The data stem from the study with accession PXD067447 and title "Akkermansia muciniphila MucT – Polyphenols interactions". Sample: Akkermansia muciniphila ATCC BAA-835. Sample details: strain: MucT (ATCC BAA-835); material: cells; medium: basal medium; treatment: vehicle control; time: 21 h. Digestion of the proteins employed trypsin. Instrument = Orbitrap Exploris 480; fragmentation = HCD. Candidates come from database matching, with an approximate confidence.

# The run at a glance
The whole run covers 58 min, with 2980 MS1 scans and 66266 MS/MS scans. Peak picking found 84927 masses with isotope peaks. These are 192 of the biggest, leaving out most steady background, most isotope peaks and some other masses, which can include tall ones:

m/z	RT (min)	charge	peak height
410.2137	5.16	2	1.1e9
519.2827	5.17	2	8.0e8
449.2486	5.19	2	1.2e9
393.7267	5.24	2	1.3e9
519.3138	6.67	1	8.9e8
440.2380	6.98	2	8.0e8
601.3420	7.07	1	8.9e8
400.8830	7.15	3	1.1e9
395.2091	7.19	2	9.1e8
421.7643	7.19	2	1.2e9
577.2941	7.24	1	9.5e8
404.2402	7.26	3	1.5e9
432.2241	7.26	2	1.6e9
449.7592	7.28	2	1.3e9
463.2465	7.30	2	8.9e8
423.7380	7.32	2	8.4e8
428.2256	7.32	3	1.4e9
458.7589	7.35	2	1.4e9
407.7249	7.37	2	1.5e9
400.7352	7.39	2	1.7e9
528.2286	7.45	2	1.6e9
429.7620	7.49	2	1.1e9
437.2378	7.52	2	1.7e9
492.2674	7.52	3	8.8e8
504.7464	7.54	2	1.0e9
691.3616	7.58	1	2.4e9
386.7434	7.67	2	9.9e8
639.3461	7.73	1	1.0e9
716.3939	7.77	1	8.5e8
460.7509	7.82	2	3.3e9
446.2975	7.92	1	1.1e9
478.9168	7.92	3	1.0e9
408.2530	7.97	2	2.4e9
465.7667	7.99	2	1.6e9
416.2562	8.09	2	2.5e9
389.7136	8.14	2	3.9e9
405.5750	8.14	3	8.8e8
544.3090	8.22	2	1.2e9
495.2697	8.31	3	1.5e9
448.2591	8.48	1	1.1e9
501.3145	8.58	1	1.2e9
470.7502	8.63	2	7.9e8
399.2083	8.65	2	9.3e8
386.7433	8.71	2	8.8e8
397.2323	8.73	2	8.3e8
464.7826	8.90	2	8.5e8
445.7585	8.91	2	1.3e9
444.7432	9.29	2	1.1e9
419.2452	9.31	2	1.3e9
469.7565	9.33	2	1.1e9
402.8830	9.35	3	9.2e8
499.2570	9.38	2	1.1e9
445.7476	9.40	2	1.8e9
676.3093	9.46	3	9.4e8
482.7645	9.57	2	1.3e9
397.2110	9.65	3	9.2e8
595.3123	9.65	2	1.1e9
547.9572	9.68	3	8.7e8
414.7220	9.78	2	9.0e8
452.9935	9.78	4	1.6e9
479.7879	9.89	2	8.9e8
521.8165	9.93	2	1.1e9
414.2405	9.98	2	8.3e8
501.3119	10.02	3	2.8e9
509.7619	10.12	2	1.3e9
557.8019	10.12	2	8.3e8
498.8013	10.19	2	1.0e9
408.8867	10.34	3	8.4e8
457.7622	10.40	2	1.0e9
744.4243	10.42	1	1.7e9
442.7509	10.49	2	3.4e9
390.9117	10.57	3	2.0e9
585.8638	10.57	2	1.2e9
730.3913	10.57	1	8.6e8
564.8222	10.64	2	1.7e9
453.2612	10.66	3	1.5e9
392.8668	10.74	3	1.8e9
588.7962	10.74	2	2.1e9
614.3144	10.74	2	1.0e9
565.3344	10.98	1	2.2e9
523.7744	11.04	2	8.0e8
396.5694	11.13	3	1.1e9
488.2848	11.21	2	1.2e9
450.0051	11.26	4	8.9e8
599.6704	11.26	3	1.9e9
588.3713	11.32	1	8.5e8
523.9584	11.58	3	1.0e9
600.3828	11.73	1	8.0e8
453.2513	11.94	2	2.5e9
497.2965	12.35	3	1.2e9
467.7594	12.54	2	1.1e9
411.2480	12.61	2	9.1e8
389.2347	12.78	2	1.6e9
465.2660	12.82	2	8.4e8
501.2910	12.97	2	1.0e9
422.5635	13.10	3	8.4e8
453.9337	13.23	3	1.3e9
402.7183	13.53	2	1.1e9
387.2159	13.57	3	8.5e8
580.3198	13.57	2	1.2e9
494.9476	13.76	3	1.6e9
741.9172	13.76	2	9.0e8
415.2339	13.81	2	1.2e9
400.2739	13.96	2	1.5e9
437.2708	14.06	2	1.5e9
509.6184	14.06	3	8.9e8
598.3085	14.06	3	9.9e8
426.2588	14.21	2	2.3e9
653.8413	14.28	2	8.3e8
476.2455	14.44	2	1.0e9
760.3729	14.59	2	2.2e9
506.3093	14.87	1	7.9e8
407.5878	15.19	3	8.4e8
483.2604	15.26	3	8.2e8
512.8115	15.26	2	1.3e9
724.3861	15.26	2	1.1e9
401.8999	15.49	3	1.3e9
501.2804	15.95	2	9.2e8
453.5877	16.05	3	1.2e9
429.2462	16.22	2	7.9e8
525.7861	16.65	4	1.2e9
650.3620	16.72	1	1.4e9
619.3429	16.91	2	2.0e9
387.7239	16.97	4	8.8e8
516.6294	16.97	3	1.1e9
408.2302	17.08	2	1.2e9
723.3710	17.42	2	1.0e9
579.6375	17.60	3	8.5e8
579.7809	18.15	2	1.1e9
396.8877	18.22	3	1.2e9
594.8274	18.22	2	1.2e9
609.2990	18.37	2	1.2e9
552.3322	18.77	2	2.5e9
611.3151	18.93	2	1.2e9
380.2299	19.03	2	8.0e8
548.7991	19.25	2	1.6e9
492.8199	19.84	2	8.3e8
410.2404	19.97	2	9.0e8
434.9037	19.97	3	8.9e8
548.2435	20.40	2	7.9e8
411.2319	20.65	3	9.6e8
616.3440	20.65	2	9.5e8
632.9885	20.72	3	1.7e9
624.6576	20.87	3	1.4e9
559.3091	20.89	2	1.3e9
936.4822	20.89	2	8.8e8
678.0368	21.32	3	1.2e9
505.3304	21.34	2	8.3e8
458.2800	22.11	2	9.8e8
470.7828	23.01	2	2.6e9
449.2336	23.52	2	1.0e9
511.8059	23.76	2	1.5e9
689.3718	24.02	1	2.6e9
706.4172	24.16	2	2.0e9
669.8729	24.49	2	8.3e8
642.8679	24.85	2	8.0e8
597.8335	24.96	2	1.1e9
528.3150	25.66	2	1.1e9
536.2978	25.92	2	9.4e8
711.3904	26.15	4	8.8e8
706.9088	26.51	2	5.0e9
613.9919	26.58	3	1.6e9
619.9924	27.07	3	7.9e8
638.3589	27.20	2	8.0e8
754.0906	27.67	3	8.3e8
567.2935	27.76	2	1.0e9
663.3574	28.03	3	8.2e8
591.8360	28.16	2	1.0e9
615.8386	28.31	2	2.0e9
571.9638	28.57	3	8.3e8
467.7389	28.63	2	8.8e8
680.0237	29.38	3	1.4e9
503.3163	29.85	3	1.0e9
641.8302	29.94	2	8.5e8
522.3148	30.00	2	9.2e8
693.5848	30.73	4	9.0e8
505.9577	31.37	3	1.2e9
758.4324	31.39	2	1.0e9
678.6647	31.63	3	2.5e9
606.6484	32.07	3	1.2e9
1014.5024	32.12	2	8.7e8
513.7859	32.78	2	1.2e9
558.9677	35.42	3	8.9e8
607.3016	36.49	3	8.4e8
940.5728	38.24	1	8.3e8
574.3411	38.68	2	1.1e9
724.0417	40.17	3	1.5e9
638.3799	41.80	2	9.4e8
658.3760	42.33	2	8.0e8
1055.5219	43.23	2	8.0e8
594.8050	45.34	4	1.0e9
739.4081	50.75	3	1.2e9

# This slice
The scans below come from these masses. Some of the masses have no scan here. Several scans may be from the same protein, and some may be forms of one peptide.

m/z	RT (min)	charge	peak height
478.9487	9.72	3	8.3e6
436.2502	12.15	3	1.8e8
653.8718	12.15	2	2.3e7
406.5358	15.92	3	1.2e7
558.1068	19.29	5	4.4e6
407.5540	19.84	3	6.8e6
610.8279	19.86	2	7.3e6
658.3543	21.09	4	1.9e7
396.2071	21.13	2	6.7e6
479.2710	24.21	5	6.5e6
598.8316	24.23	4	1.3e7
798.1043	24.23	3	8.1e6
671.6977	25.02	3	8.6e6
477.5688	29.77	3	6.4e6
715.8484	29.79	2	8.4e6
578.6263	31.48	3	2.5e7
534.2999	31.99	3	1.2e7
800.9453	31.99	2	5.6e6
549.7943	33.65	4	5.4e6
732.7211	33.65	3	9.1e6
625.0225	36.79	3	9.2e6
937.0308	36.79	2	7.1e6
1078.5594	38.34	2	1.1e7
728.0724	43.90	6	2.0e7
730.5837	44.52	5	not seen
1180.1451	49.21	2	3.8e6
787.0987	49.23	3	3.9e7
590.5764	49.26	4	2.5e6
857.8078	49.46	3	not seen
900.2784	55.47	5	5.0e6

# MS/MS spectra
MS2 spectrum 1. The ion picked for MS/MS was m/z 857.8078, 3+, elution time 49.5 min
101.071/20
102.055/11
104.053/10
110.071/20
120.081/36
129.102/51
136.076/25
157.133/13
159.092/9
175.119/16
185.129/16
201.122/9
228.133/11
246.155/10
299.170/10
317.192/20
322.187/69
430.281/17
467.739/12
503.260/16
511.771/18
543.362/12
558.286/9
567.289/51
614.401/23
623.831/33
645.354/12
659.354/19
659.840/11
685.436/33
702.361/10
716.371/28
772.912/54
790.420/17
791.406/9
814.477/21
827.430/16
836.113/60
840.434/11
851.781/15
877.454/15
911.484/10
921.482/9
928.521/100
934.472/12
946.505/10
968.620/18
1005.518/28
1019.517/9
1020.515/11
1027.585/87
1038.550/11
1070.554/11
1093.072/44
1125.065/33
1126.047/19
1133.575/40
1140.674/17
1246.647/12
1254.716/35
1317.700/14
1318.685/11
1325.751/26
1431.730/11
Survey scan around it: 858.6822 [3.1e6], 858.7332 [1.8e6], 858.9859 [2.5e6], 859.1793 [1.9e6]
Plausible peptides:
1. IARGTSGFSGAQLANLVNEAALLAAR (prob. 0.99)
Protein: ATP-dependent zinc metalloprotease FtsH (ftsH, B2UMY1)
Fragment matches: 101.071 = Imm-Q, 102.055 = Imm-E, 120.081 = Imm-F, 157.133 = a2, 175.119 = y1, 185.129 = b2, 228.133 = internal NL, 246.155 = y2, 299.170 = internal LAN, 317.192 = y3, 430.281 = y4, 467.739 = b10++, 503.260 = b11++, 543.362 = y5, 558.286 = b12-H2O++, 567.289 = b12++, 614.401 = y6, 623.831 = b13++, 659.354 = b14++, 685.436 = y7, 716.371 = b15++, 772.912 = b16++, 790.420 = b8, 814.477 = y8, 877.454 = b9, 911.484 = y9-NH3, 928.521 = y9, 934.472 = b10, 1005.518 = b11, 1027.585 = y10, 1133.575 = b12, 1140.674 = y11, 1246.647 = b13, 1254.716 = y12, 1317.700 = b14, 1325.751 = y13, 1431.730 = b15

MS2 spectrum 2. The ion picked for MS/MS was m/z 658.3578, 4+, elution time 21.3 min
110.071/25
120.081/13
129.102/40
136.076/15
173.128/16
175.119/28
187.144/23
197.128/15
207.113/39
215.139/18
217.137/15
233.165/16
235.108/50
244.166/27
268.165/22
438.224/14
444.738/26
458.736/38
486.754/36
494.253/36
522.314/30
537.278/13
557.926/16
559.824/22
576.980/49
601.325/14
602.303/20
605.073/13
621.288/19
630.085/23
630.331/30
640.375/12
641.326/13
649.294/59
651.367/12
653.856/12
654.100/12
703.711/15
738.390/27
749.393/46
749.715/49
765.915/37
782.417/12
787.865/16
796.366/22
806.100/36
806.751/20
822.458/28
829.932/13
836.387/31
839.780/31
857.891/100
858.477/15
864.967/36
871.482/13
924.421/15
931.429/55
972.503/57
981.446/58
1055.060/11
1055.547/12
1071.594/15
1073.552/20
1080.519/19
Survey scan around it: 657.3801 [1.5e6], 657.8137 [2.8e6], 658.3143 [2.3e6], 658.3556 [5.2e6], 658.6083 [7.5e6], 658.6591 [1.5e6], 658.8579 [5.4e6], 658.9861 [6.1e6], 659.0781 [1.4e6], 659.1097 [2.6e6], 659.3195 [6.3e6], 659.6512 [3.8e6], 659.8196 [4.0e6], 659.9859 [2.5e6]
Plausible peptides:
1. ITAVHEAGHAICLLKTPHSEPLHR (prob. 0.99)
Protein: ATP-dependent zinc metalloprotease FtsH (ftsH, B2UMY1)
Fragment matches: 110.071 = Imm-H, 175.119 = y1, 187.144 = a2, 197.128 = b2-H2O, 215.139 = b2, 268.165 = b3-H2O, 438.224 = y7++, 458.736 = b9++, 486.754 = y8++, 494.253 = b10++, 522.314 = y4, 537.278 = y9++, 601.325 = y10++, 602.303 = b12++, 630.085 = y23++++, 630.331 = y23++++ 13C, 653.856 = precursor-H2O++++, 654.100 = precursor-NH3++++, 738.390 = y6, 749.393 = y20+++, 765.915 = y13++, 782.417 = y21+++, 806.100 = y22+++, 822.458 = y14++, 839.780 = y23+++, 972.503 = y8, 1055.060 = b20++, 1055.547 = y9-H2O, 1073.552 = y9

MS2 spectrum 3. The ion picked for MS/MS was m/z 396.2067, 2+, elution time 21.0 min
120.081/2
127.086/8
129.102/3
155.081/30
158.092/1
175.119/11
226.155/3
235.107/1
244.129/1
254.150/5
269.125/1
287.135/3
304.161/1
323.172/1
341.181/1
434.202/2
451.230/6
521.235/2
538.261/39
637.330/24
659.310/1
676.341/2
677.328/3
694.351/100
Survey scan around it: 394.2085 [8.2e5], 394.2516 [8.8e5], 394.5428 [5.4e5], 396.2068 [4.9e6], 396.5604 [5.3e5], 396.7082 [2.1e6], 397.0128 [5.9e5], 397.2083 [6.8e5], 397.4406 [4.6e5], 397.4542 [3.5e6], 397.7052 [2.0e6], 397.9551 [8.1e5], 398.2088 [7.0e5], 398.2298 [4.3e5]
Plausible peptides:
1. PGVSFER (prob. 0.99)
Protein: ATP-dependent zinc metalloprotease FtsH (ftsH, B2UMY1)
Fragment matches: 120.081 = Imm-F, 127.086 = a2, 155.081 = b2, 158.092 = y1-NH3, 175.119 = y1, 226.155 = a3, 235.107 = internal SF, 244.129 = internal GVS, 254.150 = b3, 287.135 = y2-NH3, 304.161 = y2, 323.172 = b4-H2O, 341.181 = b4, 434.202 = y3-NH3, 451.230 = y3, 521.235 = y4-NH3, 538.261 = y4, 637.330 = y5, 676.341 = y6-H2O, 677.328 = y6-NH3, 694.351 = y6

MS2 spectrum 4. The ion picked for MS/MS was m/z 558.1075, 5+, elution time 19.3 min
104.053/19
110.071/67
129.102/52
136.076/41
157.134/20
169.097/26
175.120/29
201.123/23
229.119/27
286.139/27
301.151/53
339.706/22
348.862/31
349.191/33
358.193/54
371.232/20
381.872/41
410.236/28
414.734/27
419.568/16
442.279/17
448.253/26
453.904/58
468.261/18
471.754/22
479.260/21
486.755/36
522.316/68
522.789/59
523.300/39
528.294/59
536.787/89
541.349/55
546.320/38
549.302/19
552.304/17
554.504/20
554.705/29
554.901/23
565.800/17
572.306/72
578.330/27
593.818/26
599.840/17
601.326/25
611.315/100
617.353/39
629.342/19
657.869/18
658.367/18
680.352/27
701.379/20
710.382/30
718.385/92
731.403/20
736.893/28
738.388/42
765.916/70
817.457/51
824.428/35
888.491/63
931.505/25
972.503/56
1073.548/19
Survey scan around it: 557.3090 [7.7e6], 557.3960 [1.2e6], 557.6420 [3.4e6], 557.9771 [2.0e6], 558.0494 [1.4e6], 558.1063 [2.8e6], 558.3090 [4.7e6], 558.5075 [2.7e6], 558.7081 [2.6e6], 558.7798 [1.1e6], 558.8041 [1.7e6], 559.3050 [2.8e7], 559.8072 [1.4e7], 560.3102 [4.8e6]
Against scan 2, the neutral mass is about 156.10 Da heavier. Shared peaks include scan 2's y1, y4, y6, y8, y8++, y9, y10++ and y13++. Shifted by that mass, divided by the ion's charge: that scan's b9++ to 536.787 (b10++ here), b10++ to 572.306 (b11++ here), b12++ to 680.352 (b13++ here).
Plausible peptides:
1. RITAVHEAGHAICLLKTPHSEPLHR (prob. 0.99)
Protein: ATP-dependent zinc metalloprotease FtsH (ftsH, B2UMY1)
Fragment matches: 110.071 = Imm-H, 175.120 = y1, 339.706 = b6++, 358.193 = b10+++, 381.872 = b11+++, 419.568 = b12+++, 442.279 = b4, 453.904 = b13+++, 468.261 = b9++, 486.755 = y8++, 522.316 = y4, 536.787 = b10++, 541.349 = b5, 554.504 = precursor-H2O^5, 554.705 = precursor-NH3^5, 554.901 = precursor-NH3^5 13C, 572.306 = b11++, 601.326 = y10++, 657.869 = y11++, 658.367 = y11++ 13C, 680.352 = b13++, 736.893 = b14++, 738.388 = y6, 765.916 = y13++, 972.503 = y8, 1073.548 = y9
Apparently also in the isolation window: AGYNVYVSSR, 2+, precursor 558.28. Ions: 448.253 = y4, 611.315 = y5, 710.382 = y6, 824.428 = y7

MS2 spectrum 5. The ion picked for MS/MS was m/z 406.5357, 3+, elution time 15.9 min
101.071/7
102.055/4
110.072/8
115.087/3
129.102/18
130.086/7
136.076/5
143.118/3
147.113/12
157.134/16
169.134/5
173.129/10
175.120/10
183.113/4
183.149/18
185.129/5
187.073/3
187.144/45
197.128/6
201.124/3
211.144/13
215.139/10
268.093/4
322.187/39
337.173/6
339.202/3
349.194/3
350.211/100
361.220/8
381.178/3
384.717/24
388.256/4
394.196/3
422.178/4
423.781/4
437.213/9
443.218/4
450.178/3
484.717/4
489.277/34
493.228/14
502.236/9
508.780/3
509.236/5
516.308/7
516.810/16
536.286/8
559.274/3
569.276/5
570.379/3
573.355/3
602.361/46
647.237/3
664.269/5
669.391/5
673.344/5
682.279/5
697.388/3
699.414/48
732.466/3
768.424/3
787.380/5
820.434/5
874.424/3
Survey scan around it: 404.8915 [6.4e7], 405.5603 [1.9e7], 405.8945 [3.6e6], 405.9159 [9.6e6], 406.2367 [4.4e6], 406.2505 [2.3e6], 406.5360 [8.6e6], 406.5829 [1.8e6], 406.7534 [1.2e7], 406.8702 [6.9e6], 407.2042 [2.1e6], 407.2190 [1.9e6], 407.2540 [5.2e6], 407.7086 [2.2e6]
Plausible peptides:
1. TLESNHVDFR (prob. 0.99)
Protein: Exopolysaccharide biosynthesis polyprenyl glycosylphosphotransferase (Amuc_0968, B2UQR5)
Fragment matches: 102.055 = Imm-E, 110.072 = Imm-H, 175.120 = y1, 187.144 = a2, 197.128 = b2-H2O, 215.139 = b2, 322.187 = y2, 337.173 = y5++, 394.196 = y6++, 437.213 = y3, 493.228 = y8-H2O++, 502.236 = y8++, 536.286 = y4, 673.344 = y5, 787.380 = y6, 874.424 = y7

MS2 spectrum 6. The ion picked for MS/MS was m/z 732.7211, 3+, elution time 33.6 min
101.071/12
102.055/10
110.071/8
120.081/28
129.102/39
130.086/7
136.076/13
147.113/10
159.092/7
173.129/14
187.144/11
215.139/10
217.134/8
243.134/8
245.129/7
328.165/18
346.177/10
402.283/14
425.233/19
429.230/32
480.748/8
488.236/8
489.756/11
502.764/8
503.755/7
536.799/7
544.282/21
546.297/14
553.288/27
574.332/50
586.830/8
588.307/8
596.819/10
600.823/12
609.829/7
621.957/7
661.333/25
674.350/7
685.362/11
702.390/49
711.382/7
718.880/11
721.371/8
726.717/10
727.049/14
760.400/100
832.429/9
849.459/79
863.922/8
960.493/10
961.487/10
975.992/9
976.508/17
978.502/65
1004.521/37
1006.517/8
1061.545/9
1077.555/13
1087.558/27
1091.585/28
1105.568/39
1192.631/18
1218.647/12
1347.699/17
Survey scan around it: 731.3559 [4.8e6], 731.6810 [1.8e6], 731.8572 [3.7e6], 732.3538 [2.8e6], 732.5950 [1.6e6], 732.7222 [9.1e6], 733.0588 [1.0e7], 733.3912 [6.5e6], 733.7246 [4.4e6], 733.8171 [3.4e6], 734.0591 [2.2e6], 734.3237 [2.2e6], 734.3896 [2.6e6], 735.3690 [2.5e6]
Plausible peptides:
1. FERVEVPFTLEFQGDRVK (prob. 0.99)
Protein: ATP-dependent zinc metalloprotease FtsH (ftsH, B2UMY1)
Fragment matches: 101.071 = Imm-Q, 102.055 = Imm-E, 120.081 = Imm-F, 129.102 = y1-H2O, 130.086 = y1-NH3, 147.113 = y1, 187.144 = internal TL-CO, 215.139 = internal TL, 217.134 = internal PF-CO, 243.134 = internal LE, 245.129 = internal PF, 328.165 = internal PFT-H2O, 346.177 = internal PFT, 402.283 = y3, 425.233 = y7++, 429.230 = b7++, 480.748 = y8-H2O++, 489.756 = y8++, 502.764 = b8++, 544.282 = b9-H2O++, 546.297 = y9++, 553.288 = b9++, 574.332 = y5, 588.307 = y10-NH3++, 596.819 = y10++, 600.823 = b10-H2O++, 609.829 = b10++, 661.333 = b5, 674.350 = b11++, 685.362 = y6-NH3, 702.390 = y6, 718.880 = y12++, 726.717 = precursor-H2O+++, 727.049 = precursor-NH3+++, 760.400 = b6, 832.429 = y7-NH3, 849.459 = y7, 960.493 = y8-H2O, 975.992 = b16++, 978.502 = y8, 1004.521 = b8, 1087.558 = b9-H2O, 1091.585 = y9, 1105.568 = b9, 1192.631 = y10, 1218.647 = b10, 1347.699 = b11

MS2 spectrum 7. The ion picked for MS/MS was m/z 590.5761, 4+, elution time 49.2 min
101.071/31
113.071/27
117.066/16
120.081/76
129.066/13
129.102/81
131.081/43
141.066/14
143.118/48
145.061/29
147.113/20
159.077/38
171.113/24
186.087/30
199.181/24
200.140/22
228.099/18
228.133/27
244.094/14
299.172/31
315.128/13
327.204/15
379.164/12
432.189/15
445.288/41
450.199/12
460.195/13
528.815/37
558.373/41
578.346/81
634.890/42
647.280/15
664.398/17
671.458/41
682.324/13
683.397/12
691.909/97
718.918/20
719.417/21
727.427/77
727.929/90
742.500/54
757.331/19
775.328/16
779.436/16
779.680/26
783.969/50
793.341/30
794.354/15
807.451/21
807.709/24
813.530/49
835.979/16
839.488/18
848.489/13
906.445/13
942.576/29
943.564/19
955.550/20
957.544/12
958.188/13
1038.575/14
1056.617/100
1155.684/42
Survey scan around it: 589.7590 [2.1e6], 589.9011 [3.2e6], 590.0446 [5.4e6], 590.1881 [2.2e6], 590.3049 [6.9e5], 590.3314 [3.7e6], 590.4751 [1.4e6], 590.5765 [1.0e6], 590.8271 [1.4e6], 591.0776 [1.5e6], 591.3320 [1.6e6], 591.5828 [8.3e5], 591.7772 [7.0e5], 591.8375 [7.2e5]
Plausible peptides:
1. GTSGFSGAQLANLVNEAALLAARK (prob. 0.99)
Protein: ATP-dependent zinc metalloprotease FtsH (ftsH, B2UMY1)
Fragment matches: 101.071 = Imm-Q, 117.066 = internal SG-CO, 120.081 = Imm-F, 129.066 = internal GA, 129.102 = y1-H2O, 131.081 = a2, 141.066 = b2-H2O, 145.061 = internal SG, 147.113 = y1, 159.077 = b2, 186.087 = internal AN, 200.140 = internal NL-CO, 228.099 = b3-H2O, 228.133 = internal NL, 244.094 = internal NE, 299.172 = internal LAN, 315.128 = internal NEA, 327.204 = internal NLV, 379.164 = internal SGFS, 432.189 = b5-H2O, 445.288 = y4, 450.199 = b5, 528.815 = y10++, 558.373 = y5, 578.346 = y11++, 634.890 = y12++, 647.280 = b8-H2O, 671.458 = y6, 683.397 = y13-NH3++, 691.909 = y13++, 718.918 = y14-NH3++, 719.417 = y14-NH3++ 13C, 727.427 = y14++, 727.929 = y14++ 13C, 742.500 = y7, 775.328 = b9-H2O, 783.969 = y15++, 793.341 = b9, 813.530 = y8, 839.488 = y16-NH3++, 906.445 = b10, 942.576 = y9, 955.550 = y19++, 1056.617 = y10, 1155.684 = y11

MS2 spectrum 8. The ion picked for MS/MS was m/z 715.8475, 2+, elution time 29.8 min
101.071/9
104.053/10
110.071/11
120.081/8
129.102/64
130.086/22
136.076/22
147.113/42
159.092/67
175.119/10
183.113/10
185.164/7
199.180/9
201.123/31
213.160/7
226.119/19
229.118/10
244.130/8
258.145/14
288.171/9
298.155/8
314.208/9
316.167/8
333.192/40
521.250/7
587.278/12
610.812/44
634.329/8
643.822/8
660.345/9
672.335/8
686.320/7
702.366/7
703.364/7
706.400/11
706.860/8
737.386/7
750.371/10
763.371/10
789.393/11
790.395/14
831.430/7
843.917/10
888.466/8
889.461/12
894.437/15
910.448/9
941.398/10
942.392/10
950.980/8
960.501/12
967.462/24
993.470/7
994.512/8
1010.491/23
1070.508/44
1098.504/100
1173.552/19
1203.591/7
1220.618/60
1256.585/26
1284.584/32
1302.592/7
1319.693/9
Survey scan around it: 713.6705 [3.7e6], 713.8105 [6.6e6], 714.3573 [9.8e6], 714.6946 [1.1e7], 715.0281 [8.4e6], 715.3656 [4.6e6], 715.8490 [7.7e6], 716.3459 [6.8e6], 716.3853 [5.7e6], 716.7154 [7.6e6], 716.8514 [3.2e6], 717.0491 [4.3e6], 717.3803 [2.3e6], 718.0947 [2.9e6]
Plausible peptides:
1. SGLYGREFGMWK (prob. 0.99)
Protein: Exopolysaccharide biosynthesis polyprenyl glycosylphosphotransferase (Amuc_0968, B2UQR5)
Fragment matches: 104.053 = Imm-M, 120.081 = Imm-F, 129.102 = y1-H2O, 130.086 = y1-NH3, 136.076 = Imm-Y, 147.113 = y1, 159.092 = Imm-W, 258.145 = b3, 316.167 = y2-NH3, 333.192 = y2, 521.250 = y4, 587.278 = y9++, 634.329 = b6, 643.822 = y10++, 672.335 = y11++, 763.371 = b7, 910.448 = b8, 967.462 = b9, 993.470 = y8-NH3, 1010.491 = y8, 1070.508 = a10, 1098.504 = b10, 1173.552 = y9, 1256.585 = a11, 1284.584 = b11

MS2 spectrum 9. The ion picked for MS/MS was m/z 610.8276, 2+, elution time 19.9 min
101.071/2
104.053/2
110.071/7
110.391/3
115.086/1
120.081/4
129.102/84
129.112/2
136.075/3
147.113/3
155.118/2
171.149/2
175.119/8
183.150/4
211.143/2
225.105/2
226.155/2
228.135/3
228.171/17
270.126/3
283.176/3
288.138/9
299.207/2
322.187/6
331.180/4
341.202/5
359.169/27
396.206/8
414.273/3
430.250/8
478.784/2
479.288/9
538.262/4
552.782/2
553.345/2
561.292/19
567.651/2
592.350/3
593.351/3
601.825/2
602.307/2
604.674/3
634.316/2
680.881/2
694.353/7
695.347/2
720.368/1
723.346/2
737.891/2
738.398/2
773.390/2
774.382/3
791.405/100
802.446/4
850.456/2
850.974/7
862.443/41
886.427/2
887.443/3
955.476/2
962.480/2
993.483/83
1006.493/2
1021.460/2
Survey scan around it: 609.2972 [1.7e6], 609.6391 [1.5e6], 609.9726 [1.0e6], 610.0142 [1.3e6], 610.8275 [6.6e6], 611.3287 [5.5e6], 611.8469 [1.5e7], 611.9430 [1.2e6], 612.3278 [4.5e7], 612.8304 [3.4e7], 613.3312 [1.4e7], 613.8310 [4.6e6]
Compared with scan 3, the neutral mass is about 429.24 Da heavier. Recurring here: scan 3's y1, y4 and y6.
Plausible peptides:
1. VKMAPGVSFER (prob. 0.98)
Protein: ATP-dependent zinc metalloprotease FtsH (ftsH, B2UMY1)
Fragment matches: 104.053 = Imm-M, 120.081 = Imm-F, 175.119 = y1, 211.143 = b2-NH3, 228.171 = b2, 331.180 = internal KMA, 341.202 = b3-H2O, 396.206 = y7++, 430.250 = b4, 538.262 = y4, 552.782 = y10-NH3++, 561.292 = y10++, 601.825 = precursor-H2O++, 694.353 = y6, 773.390 = y7-H2O, 774.382 = y7-NH3, 791.405 = y7, 862.443 = y8, 993.483 = y9

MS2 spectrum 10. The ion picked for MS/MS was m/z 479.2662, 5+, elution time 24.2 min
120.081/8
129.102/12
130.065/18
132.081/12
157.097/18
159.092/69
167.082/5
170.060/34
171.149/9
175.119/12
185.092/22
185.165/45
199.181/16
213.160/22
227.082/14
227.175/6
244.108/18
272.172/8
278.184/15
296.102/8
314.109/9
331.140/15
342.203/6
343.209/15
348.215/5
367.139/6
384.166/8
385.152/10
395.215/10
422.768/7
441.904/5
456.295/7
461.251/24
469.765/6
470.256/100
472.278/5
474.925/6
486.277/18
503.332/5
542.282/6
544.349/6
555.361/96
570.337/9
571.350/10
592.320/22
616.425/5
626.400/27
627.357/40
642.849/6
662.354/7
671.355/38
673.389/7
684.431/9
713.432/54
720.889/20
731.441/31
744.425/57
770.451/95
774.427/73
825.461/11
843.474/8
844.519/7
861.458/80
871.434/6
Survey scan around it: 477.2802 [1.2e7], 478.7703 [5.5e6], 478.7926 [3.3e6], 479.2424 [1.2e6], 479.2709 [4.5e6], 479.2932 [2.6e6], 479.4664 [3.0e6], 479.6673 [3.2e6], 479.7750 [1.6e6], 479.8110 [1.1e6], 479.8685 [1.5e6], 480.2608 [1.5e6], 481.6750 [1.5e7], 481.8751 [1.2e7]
Plausible peptides:
1. LVEEAPTLVVGTPDHVKEFRR (prob. 0.90)
Protein: Exopolysaccharide biosynthesis polyprenyl glycosylphosphotransferase (Amuc_0968, B2UQR5)
Fragment matches: 120.081 = Imm-F, 175.119 = y1, 185.165 = a2, 213.160 = b2, 342.203 = b3, 395.215 = y9+++, 486.277 = y7++, 542.282 = b5, 592.320 = y9++, 642.849 = y10++, 662.354 = y11-H2O++, 671.355 = y11++, 720.889 = y12++
Apparently also in the isolation window: WGSAPALVR, 2+, precursor 478.77. Ions: 244.108 = b2, 331.140 = b3, 555.361 = y5, 626.400 = y6, 713.432 = y7, 770.451 = y8

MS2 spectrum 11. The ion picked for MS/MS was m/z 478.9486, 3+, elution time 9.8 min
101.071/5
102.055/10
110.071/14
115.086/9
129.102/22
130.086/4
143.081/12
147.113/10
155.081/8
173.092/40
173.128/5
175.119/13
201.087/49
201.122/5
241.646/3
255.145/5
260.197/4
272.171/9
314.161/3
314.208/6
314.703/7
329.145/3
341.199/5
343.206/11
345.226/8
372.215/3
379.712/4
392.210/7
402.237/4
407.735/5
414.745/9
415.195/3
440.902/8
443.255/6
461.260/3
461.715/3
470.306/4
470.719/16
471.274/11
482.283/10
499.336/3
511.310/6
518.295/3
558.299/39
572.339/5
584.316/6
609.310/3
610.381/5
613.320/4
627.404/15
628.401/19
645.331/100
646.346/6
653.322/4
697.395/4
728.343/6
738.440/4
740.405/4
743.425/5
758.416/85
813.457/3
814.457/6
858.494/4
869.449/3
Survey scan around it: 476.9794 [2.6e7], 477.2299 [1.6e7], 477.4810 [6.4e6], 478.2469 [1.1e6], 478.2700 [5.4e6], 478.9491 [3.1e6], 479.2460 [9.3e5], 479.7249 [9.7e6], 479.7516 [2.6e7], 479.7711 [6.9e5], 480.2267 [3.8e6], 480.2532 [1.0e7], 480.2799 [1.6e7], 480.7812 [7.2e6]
Plausible peptides:
1. GREQILQVHARK (prob. 0.90)
Protein: ATP-dependent zinc metalloprotease FtsH (ftsH, B2UMY1)
Fragment matches: 101.071 = Imm-Q, 102.055 = Imm-E, 110.071 = Imm-H, 129.102 = y1-H2O, 130.086 = y1-NH3, 147.113 = y1, 511.310 = y4, 558.299 = b10-NH3++, 584.316 = b5, 610.381 = y5, 697.395 = b6, 738.440 = y6

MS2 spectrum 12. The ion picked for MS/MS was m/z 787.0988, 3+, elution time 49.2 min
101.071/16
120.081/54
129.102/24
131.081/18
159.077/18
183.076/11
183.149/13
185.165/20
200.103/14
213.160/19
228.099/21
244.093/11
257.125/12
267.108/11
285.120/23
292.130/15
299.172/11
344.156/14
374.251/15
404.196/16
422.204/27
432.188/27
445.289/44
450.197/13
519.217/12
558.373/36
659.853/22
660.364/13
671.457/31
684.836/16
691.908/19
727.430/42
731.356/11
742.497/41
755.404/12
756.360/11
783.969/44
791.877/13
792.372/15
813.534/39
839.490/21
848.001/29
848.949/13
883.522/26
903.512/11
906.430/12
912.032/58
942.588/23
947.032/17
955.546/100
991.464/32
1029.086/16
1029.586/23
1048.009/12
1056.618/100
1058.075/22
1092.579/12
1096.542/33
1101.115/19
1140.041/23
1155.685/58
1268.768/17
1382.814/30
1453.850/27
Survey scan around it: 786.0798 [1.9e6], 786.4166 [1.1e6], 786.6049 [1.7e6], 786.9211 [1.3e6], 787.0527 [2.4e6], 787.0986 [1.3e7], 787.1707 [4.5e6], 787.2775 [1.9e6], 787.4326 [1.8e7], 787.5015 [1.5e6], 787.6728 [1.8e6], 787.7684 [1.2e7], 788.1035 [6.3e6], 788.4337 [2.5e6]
The same neutral mass as scan 7, at another charge and at about the same time. Shared peaks include scan 7's y7, y8, y10, y11, y13++, y14++, y15++ and y19++.
Plausible peptides:
1. GTSGFSGAQLANLVNEAALLAARK (prob. 0.99)
Protein: ATP-dependent zinc metalloprotease FtsH (ftsH, B2UMY1)
Fragment matches: 101.071 = Imm-Q, 120.081 = Imm-F, 129.102 = y1-H2O, 131.081 = a2, 159.077 = b2, 185.165 = internal LV-CO, 200.103 = internal AQ, 213.160 = internal LV, 228.099 = b3-H2O, 244.093 = internal NE, 257.125 = internal GAQ, 285.120 = b4-H2O, 292.130 = internal SGF, 299.172 = internal LAN, 344.156 = internal SGAQ, 374.251 = y3, 422.204 = a5, 432.188 = b5-H2O, 445.289 = y4, 450.197 = b5, 519.217 = b6-H2O, 558.373 = y5, 671.457 = y6, 691.908 = y13++, 727.430 = y14++, 742.497 = y7, 783.969 = y15++, 813.534 = y8, 839.490 = y16-NH3++, 848.001 = y16++, 883.522 = y17++, 903.512 = y18-NH3++, 906.430 = b10, 912.032 = y18++, 947.032 = y19-NH3++, 955.546 = y19++, 1029.086 = y20++, 1029.586 = y20++ 13C, 1056.618 = y10, 1101.115 = y22++, 1155.685 = y11, 1268.768 = y12, 1382.814 = y13, 1453.850 = y14

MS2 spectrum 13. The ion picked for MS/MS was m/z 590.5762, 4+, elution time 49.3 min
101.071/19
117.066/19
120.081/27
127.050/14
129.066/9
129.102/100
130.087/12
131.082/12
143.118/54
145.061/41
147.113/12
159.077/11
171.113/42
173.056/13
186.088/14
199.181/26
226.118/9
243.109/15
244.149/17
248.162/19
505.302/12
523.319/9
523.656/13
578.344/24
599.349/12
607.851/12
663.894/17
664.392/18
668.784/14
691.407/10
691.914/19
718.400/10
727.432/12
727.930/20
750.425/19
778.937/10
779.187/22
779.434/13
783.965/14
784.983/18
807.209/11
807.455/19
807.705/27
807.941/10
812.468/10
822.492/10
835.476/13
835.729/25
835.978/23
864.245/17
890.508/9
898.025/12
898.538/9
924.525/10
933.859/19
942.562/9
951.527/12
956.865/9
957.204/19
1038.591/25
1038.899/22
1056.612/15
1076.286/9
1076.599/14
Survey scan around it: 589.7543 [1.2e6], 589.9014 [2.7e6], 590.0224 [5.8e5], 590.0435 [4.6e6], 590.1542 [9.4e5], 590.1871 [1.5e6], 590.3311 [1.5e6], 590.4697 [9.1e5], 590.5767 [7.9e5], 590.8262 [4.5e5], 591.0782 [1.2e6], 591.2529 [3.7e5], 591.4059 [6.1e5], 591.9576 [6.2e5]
Same precursor as scan 7 and at about the same time. The peaks in common include scan 7's b2, y1, y9, y10, y11++, y13++, y14++ and y15++.
Plausible peptides:
1. GTSGFSGAQLANLVNEAALLAARK (prob. 0.90)
Protein: ATP-dependent zinc metalloprotease FtsH (ftsH, B2UMY1)
Fragment matches: 101.071 = Imm-Q, 120.081 = Imm-F, 129.102 = y1-H2O, 130.087 = y1-NH3, 131.082 = a2, 147.113 = y1, 159.077 = b2, 578.344 = y11++, 691.914 = y13++, 727.432 = y14++, 727.930 = y14++ 13C, 783.965 = y15++, 942.562 = y9, 1038.591 = y10-H2O, 1056.612 = y10

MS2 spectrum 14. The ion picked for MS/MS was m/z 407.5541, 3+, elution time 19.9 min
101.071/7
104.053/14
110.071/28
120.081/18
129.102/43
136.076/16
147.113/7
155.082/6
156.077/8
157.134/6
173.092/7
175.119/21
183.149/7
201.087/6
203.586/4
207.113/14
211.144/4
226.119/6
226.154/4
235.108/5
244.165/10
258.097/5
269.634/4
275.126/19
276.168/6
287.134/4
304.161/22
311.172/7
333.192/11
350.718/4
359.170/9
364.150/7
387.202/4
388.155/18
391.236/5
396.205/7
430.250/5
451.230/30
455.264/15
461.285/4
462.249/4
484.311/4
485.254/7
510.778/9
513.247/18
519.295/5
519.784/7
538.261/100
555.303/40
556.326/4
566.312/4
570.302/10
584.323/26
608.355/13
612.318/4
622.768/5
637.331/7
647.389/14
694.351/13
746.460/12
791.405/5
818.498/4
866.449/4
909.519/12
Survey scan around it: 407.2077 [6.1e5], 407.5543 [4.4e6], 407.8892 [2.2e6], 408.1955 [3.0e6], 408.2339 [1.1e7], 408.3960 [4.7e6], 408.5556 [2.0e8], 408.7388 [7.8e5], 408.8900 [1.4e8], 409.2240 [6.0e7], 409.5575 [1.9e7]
The same neutral mass as scan 9, in a different charge state and at about the same time. Shared peaks include scan 9's b4, y1, y4, y6, y7 and y7++.
Plausible peptides:
1. VKMAPGVSFER (prob. 0.98)
Protein: ATP-dependent zinc metalloprotease FtsH (ftsH, B2UMY1)
Fragment matches: 104.053 = Imm-M, 120.081 = Imm-F, 155.082 = internal PG, 175.119 = y1, 207.113 = b4-NH3++, 211.144 = b2-NH3, 226.119 = y3++, 235.108 = internal SF, 269.634 = y4++, 287.134 = y2-NH3, 304.161 = y2, 333.192 = b7-H2O++, 364.150 = internal SFE, 387.202 = y7-H2O++, 396.205 = y7++, 430.250 = b4, 451.230 = y3, 538.261 = y4, 556.326 = a6, 566.312 = b6-H2O, 584.323 = b6, 637.331 = y5, 694.351 = y6, 791.405 = y7
Apparently also in the isolation window: IAEYVKQFPK, 3+, precursor 408.23. Ions: 147.113 = y1, 244.165 = y2, 391.236 = y3, 519.295 = y4, 647.389 = y5, 746.460 = y6, 909.519 = y7

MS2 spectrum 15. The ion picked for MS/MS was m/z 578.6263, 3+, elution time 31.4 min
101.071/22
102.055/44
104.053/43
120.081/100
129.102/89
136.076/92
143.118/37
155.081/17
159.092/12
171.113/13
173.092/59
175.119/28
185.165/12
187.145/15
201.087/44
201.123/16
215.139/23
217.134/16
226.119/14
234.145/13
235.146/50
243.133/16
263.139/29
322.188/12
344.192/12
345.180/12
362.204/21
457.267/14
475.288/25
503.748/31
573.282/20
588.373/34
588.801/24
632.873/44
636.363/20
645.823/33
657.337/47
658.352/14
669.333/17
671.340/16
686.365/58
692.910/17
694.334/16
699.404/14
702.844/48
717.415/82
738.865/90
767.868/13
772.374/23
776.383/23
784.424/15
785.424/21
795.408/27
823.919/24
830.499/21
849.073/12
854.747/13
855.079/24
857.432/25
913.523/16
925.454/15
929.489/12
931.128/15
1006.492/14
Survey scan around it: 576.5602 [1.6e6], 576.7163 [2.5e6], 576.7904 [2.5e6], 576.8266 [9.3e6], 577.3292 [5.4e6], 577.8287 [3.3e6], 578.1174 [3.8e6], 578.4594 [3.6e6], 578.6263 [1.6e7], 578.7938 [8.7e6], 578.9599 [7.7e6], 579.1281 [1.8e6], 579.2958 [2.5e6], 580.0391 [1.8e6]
Against scan 8, the neutral mass is about 303.18 Da heavier. Moved by the same mass, divided by the ion's charge: scan 8's y2 to 636.363 (y4 here), y9++ to 738.865 (y11++ here), y10++ to 795.408 (y12++ here), y11++ to 823.919 (y13++ here).
Plausible peptides:
1. SGLYGREFGMWKFR (prob. 0.99)
Protein: Exopolysaccharide biosynthesis polyprenyl glycosylphosphotransferase (Amuc_0968, B2UQR5)
Fragment matches: 102.055 = Imm-E, 104.053 = Imm-M, 120.081 = Imm-F, 136.076 = Imm-Y, 159.092 = Imm-W, 175.119 = y1, 217.134 = y3-NH3++, 322.188 = y2, 636.363 = y4, 657.337 = y10++, 738.865 = y11++, 795.408 = y12++, 823.919 = y13++

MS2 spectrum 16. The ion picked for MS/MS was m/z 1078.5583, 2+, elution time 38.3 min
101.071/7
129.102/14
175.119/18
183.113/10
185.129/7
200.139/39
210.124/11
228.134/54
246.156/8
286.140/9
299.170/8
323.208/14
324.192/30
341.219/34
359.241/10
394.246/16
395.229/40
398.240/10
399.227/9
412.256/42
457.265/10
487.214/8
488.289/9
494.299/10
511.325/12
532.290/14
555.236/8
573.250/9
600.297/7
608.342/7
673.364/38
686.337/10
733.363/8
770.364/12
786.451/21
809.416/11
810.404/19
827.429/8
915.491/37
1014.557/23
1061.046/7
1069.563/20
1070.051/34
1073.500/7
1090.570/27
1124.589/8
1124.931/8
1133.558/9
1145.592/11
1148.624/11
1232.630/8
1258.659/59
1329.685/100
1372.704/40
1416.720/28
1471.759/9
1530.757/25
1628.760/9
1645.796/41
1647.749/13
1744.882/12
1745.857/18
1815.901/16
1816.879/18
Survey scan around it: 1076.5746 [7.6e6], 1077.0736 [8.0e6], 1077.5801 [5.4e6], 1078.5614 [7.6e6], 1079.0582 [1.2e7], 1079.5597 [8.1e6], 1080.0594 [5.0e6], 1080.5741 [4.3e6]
Plausible peptides:
1. QVIAVDNSPSMVELGQELAR (prob. 0.99)
Protein: Transcriptional regulator, ArsR family (Amuc_1067, B2UR08)
Fragment matches: 101.071 = a1, 175.119 = y1, 185.129 = internal IA, 200.139 = a2, 210.124 = b2-H2O, 228.134 = b2, 246.156 = y2, 286.140 = internal AVD, 299.170 = internal LGQ, 323.208 = b3-H2O, 324.192 = b3-NH3, 341.219 = b3, 359.241 = y3, 394.246 = b4-H2O, 395.229 = b4-NH3, 399.227 = internal IAVD, 412.256 = b4, 488.289 = y4, 494.299 = b5-NH3, 511.325 = b5, 608.342 = b6-H2O, 673.364 = y6, 786.451 = y7, 809.416 = b8-H2O, 810.404 = b8-NH3, 827.429 = b8, 915.491 = y8, 1014.557 = y9, 1069.563 = precursor-H2O++, 1070.051 = precursor-NH3++, 1145.592 = y10, 1232.630 = y11, 1329.685 = y12, 1416.720 = y13, 1530.757 = y14, 1628.760 = y15-NH3, 1645.796 = y15, 1815.901 = y17
Apparently also in the isolation window: SALEGDLVNPAPFISNPPYR, 2+, precursor 1079.06. Ions: 532.290 = y4, 573.250 = b6, 686.337 = b7, 733.363 = y6, 1090.570 = y9, 1258.659 = y11, 1372.704 = y12

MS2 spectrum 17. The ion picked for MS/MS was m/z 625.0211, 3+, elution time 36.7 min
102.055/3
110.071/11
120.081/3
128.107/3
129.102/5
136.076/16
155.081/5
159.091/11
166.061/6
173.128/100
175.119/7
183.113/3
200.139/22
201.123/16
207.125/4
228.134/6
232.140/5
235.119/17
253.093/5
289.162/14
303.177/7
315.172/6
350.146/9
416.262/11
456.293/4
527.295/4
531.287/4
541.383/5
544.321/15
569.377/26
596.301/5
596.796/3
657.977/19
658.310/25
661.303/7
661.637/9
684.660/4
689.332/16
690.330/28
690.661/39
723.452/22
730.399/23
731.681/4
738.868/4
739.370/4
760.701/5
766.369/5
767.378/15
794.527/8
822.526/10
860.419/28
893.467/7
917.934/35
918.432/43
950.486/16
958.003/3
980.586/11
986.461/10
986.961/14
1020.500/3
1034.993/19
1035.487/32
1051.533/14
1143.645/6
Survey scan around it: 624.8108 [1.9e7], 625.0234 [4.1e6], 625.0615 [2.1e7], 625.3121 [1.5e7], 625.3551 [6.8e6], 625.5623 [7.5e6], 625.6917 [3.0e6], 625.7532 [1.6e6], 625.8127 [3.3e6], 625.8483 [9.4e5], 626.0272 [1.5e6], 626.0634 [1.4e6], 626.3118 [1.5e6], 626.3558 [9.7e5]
Plausible peptides:
1. RLSVLPGVTGYWQIAGR (prob. 0.99)
Protein: Exopolysaccharide biosynthesis polyprenyl glycosylphosphotransferase (Amuc_0968, B2UQR5)
Fragment matches: 136.076 = Imm-Y, 159.091 = Imm-W, 175.119 = y1, 232.140 = y2, 303.177 = y3, 416.262 = y4, 456.293 = b4, 527.295 = y5-NH3, 541.383 = a5, 544.321 = y5, 569.377 = b5, 723.452 = b7, 730.399 = y6, 794.527 = a8, 822.526 = b8, 893.467 = y7, 950.486 = y8, 980.586 = b10, 1051.533 = y9, 1143.645 = b11

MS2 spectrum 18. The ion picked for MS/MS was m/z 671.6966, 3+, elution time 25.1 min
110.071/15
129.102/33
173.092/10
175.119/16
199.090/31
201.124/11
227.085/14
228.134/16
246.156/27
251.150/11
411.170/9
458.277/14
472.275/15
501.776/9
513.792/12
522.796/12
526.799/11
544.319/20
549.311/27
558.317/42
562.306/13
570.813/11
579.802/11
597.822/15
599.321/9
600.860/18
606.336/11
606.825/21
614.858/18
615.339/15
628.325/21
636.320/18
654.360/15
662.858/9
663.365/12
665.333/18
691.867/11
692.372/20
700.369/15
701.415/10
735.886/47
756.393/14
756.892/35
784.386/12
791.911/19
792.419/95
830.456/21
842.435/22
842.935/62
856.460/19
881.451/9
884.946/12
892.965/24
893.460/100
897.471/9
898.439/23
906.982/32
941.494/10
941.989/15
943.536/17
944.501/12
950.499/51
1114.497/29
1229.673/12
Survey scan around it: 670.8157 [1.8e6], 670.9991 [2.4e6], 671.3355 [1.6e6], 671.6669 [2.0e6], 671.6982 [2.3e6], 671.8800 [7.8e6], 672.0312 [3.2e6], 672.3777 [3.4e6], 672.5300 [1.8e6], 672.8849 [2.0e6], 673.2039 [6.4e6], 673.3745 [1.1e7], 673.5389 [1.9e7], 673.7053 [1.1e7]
Plausible peptides:
1. ISTQLAQLRQEGVVEDAR (prob. 0.99)
Protein: Transcriptional regulator, ArsR family (Amuc_1067, B2UR08)
Fragment matches: 175.119 = y1, 201.124 = b2, 246.156 = y2, 579.802 = y10++, 654.360 = b12-H2O++, 663.365 = b12++, 700.369 = y12++, 735.886 = y13++, 856.460 = y15++, 906.982 = y16++, 941.494 = y17-H2O++, 941.989 = y17-NH3++, 950.499 = y17++

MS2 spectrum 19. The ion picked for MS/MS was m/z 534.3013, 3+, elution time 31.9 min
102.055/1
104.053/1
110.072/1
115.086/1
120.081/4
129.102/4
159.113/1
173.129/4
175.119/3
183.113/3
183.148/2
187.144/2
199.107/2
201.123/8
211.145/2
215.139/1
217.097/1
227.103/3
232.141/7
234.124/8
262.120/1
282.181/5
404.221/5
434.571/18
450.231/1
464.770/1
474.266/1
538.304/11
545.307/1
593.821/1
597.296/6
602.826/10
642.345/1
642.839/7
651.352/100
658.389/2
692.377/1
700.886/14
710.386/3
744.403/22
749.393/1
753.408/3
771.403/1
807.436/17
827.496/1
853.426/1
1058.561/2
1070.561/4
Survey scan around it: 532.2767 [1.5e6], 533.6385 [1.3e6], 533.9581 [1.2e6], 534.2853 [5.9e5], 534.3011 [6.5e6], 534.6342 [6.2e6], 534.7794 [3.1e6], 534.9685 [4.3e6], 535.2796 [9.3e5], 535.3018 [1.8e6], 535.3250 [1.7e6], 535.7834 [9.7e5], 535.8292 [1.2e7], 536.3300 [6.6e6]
Plausible peptides:
1. LSVPEFNRLALEGR (prob. 0.99)
Protein: ATP-dependent zinc metalloprotease FtsH (ftsH, B2UMY1)
Fragment matches: 102.055 = Imm-E, 120.081 = Imm-F, 173.129 = a2, 175.119 = y1, 183.113 = b2-H2O, 199.107 = internal PE-CO, 201.123 = b2, 227.103 = internal PE, 232.141 = y2, 282.181 = b3-H2O, 434.571 = y11+++, 464.770 = y8++, 474.266 = y4, 538.304 = y9++, 545.307 = y5, 593.821 = y10-H2O++, 602.826 = y10++, 642.345 = y11-H2O++, 642.839 = y11-NH3++, 651.352 = y11++, 658.389 = y6, 692.377 = y12-NH3++, 700.886 = y12++, 744.403 = y13++
Apparently also in the isolation window: NFPLFTSSR, 2+, precursor 534.78. Ions: 262.120 = b2, 450.231 = y4, 597.296 = y5, 710.386 = y6, 807.436 = y7

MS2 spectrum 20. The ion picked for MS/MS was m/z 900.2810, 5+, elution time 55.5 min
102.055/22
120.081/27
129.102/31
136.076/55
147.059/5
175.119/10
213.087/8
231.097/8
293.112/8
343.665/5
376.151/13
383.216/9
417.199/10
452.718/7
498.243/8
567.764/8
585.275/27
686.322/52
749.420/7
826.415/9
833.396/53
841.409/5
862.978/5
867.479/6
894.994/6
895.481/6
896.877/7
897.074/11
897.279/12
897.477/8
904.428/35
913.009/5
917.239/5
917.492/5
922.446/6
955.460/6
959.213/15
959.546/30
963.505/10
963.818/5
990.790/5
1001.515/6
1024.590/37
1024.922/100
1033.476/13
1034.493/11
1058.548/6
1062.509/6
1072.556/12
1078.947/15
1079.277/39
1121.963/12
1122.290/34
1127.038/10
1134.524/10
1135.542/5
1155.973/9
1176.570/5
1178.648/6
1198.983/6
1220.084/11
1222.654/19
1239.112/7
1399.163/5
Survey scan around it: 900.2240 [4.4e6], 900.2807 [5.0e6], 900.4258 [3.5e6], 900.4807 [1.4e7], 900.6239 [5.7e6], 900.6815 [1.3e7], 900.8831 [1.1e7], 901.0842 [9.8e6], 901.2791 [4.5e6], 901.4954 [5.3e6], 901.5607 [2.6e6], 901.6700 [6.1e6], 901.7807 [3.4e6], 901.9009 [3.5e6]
Plausible peptides:
1. KFSIDELPQLINVLKGEMSLVGPRPLPVYETEAFTSDAHR (prob. 0.90)
Protein: Exopolysaccharide biosynthesis polyprenyl glycosylphosphotransferase (Amuc_0968, B2UQR5)
Fragment matches: 102.055 = Imm-E, 120.081 = Imm-F, 136.076 = Imm-Y, 175.119 = y1, 213.087 = internal ET-H2O, 231.097 = internal ET, 293.112 = internal YE, 343.665 = y6++, 383.216 = y3, 417.199 = y7++, 452.718 = y8++, 498.243 = y4, 567.764 = y10++, 585.275 = y5, 686.322 = y6, 749.420 = b13++, 833.396 = y7, 896.877 = precursor-NH3^5, 897.074 = precursor-NH3^5 13C, 897.279 = precursor-NH3^5 13C2, 897.477 = precursor-NH3^5 13C3, 904.428 = y8, 959.213 = b26+++, 959.546 = b26+++ 13C, 1024.590 = b28+++, 1024.922 = b28+++ 13C, 1033.476 = y9, 1058.548 = b9, 1078.947 = b29+++, 1079.277 = b29+++ 13C, 1121.963 = b30+++, 1122.290 = b30+++ 13C, 1134.524 = y10

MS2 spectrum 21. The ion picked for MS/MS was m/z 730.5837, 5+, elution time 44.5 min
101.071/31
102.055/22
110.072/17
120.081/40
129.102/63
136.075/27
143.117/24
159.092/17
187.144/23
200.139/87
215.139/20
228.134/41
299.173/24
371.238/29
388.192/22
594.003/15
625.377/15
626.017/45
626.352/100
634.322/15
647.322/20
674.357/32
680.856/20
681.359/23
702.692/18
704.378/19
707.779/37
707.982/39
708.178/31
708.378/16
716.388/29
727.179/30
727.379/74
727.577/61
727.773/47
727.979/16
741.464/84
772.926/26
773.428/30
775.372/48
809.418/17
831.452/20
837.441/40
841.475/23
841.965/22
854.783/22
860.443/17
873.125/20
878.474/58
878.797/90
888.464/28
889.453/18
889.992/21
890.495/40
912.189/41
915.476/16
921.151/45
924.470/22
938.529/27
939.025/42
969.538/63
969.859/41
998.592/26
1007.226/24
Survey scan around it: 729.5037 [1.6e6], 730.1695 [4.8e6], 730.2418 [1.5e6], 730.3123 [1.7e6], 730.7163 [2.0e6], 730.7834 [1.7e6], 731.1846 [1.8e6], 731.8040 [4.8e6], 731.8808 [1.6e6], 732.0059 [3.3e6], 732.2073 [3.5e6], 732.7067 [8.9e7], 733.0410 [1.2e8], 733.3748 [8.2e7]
Plausible peptides: no confident match

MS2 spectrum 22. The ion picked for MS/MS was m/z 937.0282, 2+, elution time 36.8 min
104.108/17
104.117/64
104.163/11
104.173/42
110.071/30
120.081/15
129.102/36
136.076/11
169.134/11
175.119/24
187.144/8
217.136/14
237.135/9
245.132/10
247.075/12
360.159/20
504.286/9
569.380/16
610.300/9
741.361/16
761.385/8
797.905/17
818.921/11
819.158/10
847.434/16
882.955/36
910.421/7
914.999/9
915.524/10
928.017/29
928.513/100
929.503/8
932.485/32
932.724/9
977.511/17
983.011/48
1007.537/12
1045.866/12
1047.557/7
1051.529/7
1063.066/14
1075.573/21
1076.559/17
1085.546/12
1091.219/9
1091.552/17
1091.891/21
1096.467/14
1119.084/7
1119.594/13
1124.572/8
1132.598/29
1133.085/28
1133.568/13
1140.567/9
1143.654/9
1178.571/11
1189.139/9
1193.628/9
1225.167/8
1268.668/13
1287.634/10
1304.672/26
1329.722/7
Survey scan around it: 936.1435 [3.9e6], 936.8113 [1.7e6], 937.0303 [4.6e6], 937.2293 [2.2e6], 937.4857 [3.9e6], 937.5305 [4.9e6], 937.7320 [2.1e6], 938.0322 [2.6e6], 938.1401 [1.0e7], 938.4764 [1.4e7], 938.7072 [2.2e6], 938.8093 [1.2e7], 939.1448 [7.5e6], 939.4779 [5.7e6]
The same neutral mass as scan 17, in a different charge state and at about the same time. Recurring here: that scan's b5, b11, y1 and y9.
Plausible peptides:
1. RLSVLPGVTGYWQIAGR (prob. 0.90)
Protein: Exopolysaccharide biosynthesis polyprenyl glycosylphosphotransferase (Amuc_0968, B2UQR5)
Fragment matches: 136.076 = Imm-Y, 175.119 = y1, 569.380 = b5, 928.017 = precursor-H2O++, 928.513 = precursor-NH3++, 1051.529 = y9, 1132.598 = y10-H2O, 1133.568 = y10-NH3, 1143.654 = b11, 1287.634 = y12-NH3, 1304.672 = y12, 1329.722 = b12

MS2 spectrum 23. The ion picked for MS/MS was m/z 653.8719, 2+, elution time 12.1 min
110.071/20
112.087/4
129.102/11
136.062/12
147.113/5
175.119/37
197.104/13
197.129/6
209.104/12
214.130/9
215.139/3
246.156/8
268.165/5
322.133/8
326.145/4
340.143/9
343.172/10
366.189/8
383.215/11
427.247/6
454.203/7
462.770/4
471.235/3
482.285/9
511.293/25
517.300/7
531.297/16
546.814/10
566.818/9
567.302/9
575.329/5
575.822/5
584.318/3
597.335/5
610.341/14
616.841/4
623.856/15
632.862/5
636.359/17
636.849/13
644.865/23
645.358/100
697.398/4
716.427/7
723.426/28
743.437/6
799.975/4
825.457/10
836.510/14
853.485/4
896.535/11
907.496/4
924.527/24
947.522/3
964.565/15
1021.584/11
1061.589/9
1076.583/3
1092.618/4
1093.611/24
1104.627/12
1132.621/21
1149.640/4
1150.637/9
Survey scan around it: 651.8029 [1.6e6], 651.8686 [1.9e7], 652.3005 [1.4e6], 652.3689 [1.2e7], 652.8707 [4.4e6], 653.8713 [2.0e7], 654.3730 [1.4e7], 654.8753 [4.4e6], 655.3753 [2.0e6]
Relative to scan 11, the neutral mass is about 128.09 Da lighter. Shared peaks include scan 11's b5 and b6. Shifted by that mass: that scan's y4 to 383.215 (y3 here), y5 to 482.285 (y4 here), y6 to 610.341 (y5 here).
Plausible peptides:
1. GREQILQVHAR (prob. 0.99)
Protein: ATP-dependent zinc metalloprotease FtsH (ftsH, B2UMY1)
Fragment matches: 110.071 = Imm-H, 112.087 = Imm-R-NH3, 175.119 = y1, 197.104 = b2-NH3, 209.104 = internal HA, 214.130 = b2, 246.156 = y2, 326.145 = b3-NH3, 343.172 = b3, 366.189 = y3-NH3, 383.215 = y3, 454.203 = b4-NH3, 462.770 = b8++, 471.235 = b4, 482.285 = y4, 531.297 = b9++, 566.818 = b10++, 584.318 = b5, 610.341 = y5, 616.841 = y10-NH3++, 644.865 = precursor-H2O++, 645.358 = precursor-NH3++, 697.398 = b6, 723.426 = y6, 825.457 = b7, 836.510 = y7, 896.535 = a8, 907.496 = b8-NH3, 924.527 = b8, 964.565 = y8, 1061.589 = b9, 1076.583 = y9-NH3, 1093.611 = y9, 1104.627 = a10, 1132.621 = b10

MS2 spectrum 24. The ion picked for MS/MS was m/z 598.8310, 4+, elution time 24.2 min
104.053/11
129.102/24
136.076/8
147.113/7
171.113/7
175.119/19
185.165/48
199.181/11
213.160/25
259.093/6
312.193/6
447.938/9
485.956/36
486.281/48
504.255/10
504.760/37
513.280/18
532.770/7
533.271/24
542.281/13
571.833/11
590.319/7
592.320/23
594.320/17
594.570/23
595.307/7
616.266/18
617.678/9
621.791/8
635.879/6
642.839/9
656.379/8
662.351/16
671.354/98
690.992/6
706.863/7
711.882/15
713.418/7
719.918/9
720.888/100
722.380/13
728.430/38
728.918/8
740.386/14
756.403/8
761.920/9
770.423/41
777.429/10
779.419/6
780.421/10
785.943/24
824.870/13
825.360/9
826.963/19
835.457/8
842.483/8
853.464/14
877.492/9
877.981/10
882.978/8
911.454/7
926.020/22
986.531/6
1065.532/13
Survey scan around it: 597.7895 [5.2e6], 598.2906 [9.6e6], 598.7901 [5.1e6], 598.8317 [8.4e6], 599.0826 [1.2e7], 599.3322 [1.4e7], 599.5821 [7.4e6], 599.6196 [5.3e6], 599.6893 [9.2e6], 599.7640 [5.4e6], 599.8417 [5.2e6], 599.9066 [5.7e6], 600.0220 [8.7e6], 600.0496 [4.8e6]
Same neutral mass as scan 10, at another charge and at about the same time. The peaks in common include that scan's b2, b5, y1, y7++, y9++, y10++, y11++ and y12++.
Plausible peptides:
1. LVEEAPTLVVGTPDHVKEFRR (prob. 0.99)
Protein: Exopolysaccharide biosynthesis polyprenyl glycosylphosphotransferase (Amuc_0968, B2UQR5)
Fragment matches: 175.119 = y1, 185.165 = a2, 213.160 = b2, 259.093 = internal EE, 312.193 = internal PTL, 486.281 = y7++, 542.281 = b5, 592.320 = y9++, 594.570 = precursor-NH3++++, 617.678 = y16+++, 642.839 = y10++, 662.351 = y11-H2O++, 671.354 = y11++, 711.882 = y12-H2O++, 720.888 = y12++, 740.386 = b7, 770.423 = y13++, 826.963 = y14++, 835.457 = b8-H2O, 853.464 = b8, 877.492 = y15++, 926.020 = y16++

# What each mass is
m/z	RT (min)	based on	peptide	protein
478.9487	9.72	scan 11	GREQILQVHARK	ftsH
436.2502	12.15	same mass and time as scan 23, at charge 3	GREQILQVHAR	ftsH
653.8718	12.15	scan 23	GREQILQVHAR	ftsH
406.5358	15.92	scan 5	TLESNHVDFR	Exopolysaccharide biosynthesis polyprenyl glycosylphosphotransferase (B2UQR5)
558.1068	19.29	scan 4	RITAVHEAGHAICLLKTPHSEPLHR	ftsH
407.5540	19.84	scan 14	VKMAPGVSFER	ftsH
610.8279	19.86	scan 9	VKMAPGVSFER	ftsH
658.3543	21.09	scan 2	ITAVHEAGHAICLLKTPHSEPLHR	ftsH
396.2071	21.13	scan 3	PGVSFER	ftsH
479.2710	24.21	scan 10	LVEEAPTLVVGTPDHVKEFRR	Exopolysaccharide biosynthesis polyprenyl glycosylphosphotransferase (B2UQR5)
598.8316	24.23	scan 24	LVEEAPTLVVGTPDHVKEFRR	Exopolysaccharide biosynthesis polyprenyl glycosylphosphotransferase (B2UQR5)
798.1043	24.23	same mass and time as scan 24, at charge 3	LVEEAPTLVVGTPDHVKEFRR	Exopolysaccharide biosynthesis polyprenyl glycosylphosphotransferase (B2UQR5)
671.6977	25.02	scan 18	ISTQLAQLRQEGVVEDAR	Transcriptional regulator, ArsR family (B2UR08)
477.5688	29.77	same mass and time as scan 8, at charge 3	SGLYGREFGMWK	Exopolysaccharide biosynthesis polyprenyl glycosylphosphotransferase (B2UQR5)
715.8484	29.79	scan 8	SGLYGREFGMWK	Exopolysaccharide biosynthesis polyprenyl glycosylphosphotransferase (B2UQR5)
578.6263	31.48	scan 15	SGLYGREFGMWKFR	Exopolysaccharide biosynthesis polyprenyl glycosylphosphotransferase (B2UQR5)
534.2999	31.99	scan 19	LSVPEFNRLALEGR	ftsH
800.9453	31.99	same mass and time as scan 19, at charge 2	LSVPEFNRLALEGR	ftsH
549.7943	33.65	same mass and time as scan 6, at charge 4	FERVEVPFTLEFQGDRVK	ftsH
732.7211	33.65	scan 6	FERVEVPFTLEFQGDRVK	ftsH
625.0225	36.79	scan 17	RLSVLPGVTGYWQIAGR	Exopolysaccharide biosynthesis polyprenyl glycosylphosphotransferase (B2UQR5)
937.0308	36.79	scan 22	RLSVLPGVTGYWQIAGR	Exopolysaccharide biosynthesis polyprenyl glycosylphosphotransferase (B2UQR5)
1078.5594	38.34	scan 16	QVIAVDNSPSMVELGQELAR	Transcriptional regulator, ArsR family (B2UR08)
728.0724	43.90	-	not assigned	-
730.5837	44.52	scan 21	not assigned	-
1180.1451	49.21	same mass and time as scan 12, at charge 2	GTSGFSGAQLANLVNEAALLAARK	ftsH
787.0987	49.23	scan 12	GTSGFSGAQLANLVNEAALLAARK	ftsH
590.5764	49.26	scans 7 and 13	GTSGFSGAQLANLVNEAALLAARK	ftsH
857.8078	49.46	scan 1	IARGTSGFSGAQLANLVNEAALLAAR	ftsH
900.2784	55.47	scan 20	KFSIDELPQLINVLKGEMSLVGPRPLPVYETEAFTSDAHR	Exopolysaccharide biosynthesis polyprenyl glycosylphosphotransferase (B2UQR5)

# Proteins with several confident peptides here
- Scans 1, 2, 3, 4, 6, 7, 9, 11, 12, 13, 14, 19 and 23: 10 peptides of ATP-dependent zinc metalloprotease FtsH (ftsH, B2UMY1). These scans cover residues 153-166, 208-225, 467-516 and 550-574 of its 812 residues.
- Scans 5, 8, 10, 15, 17, 20, 22 and 24: 6 peptides of Exopolysaccharide biosynthesis polyprenyl glycosylphosphotransferase (Amuc_0968, B2UQR5). These scans cover residues 136-166, 302-315, 358-397 and 399-415 of its 458 residues.
- Scans 16 and 18: 2 peptides of Transcriptional regulator, ArsR family (Amuc_1067, B2UR08). These scans cover residues 44-61 and 165-184 of its 305 residues.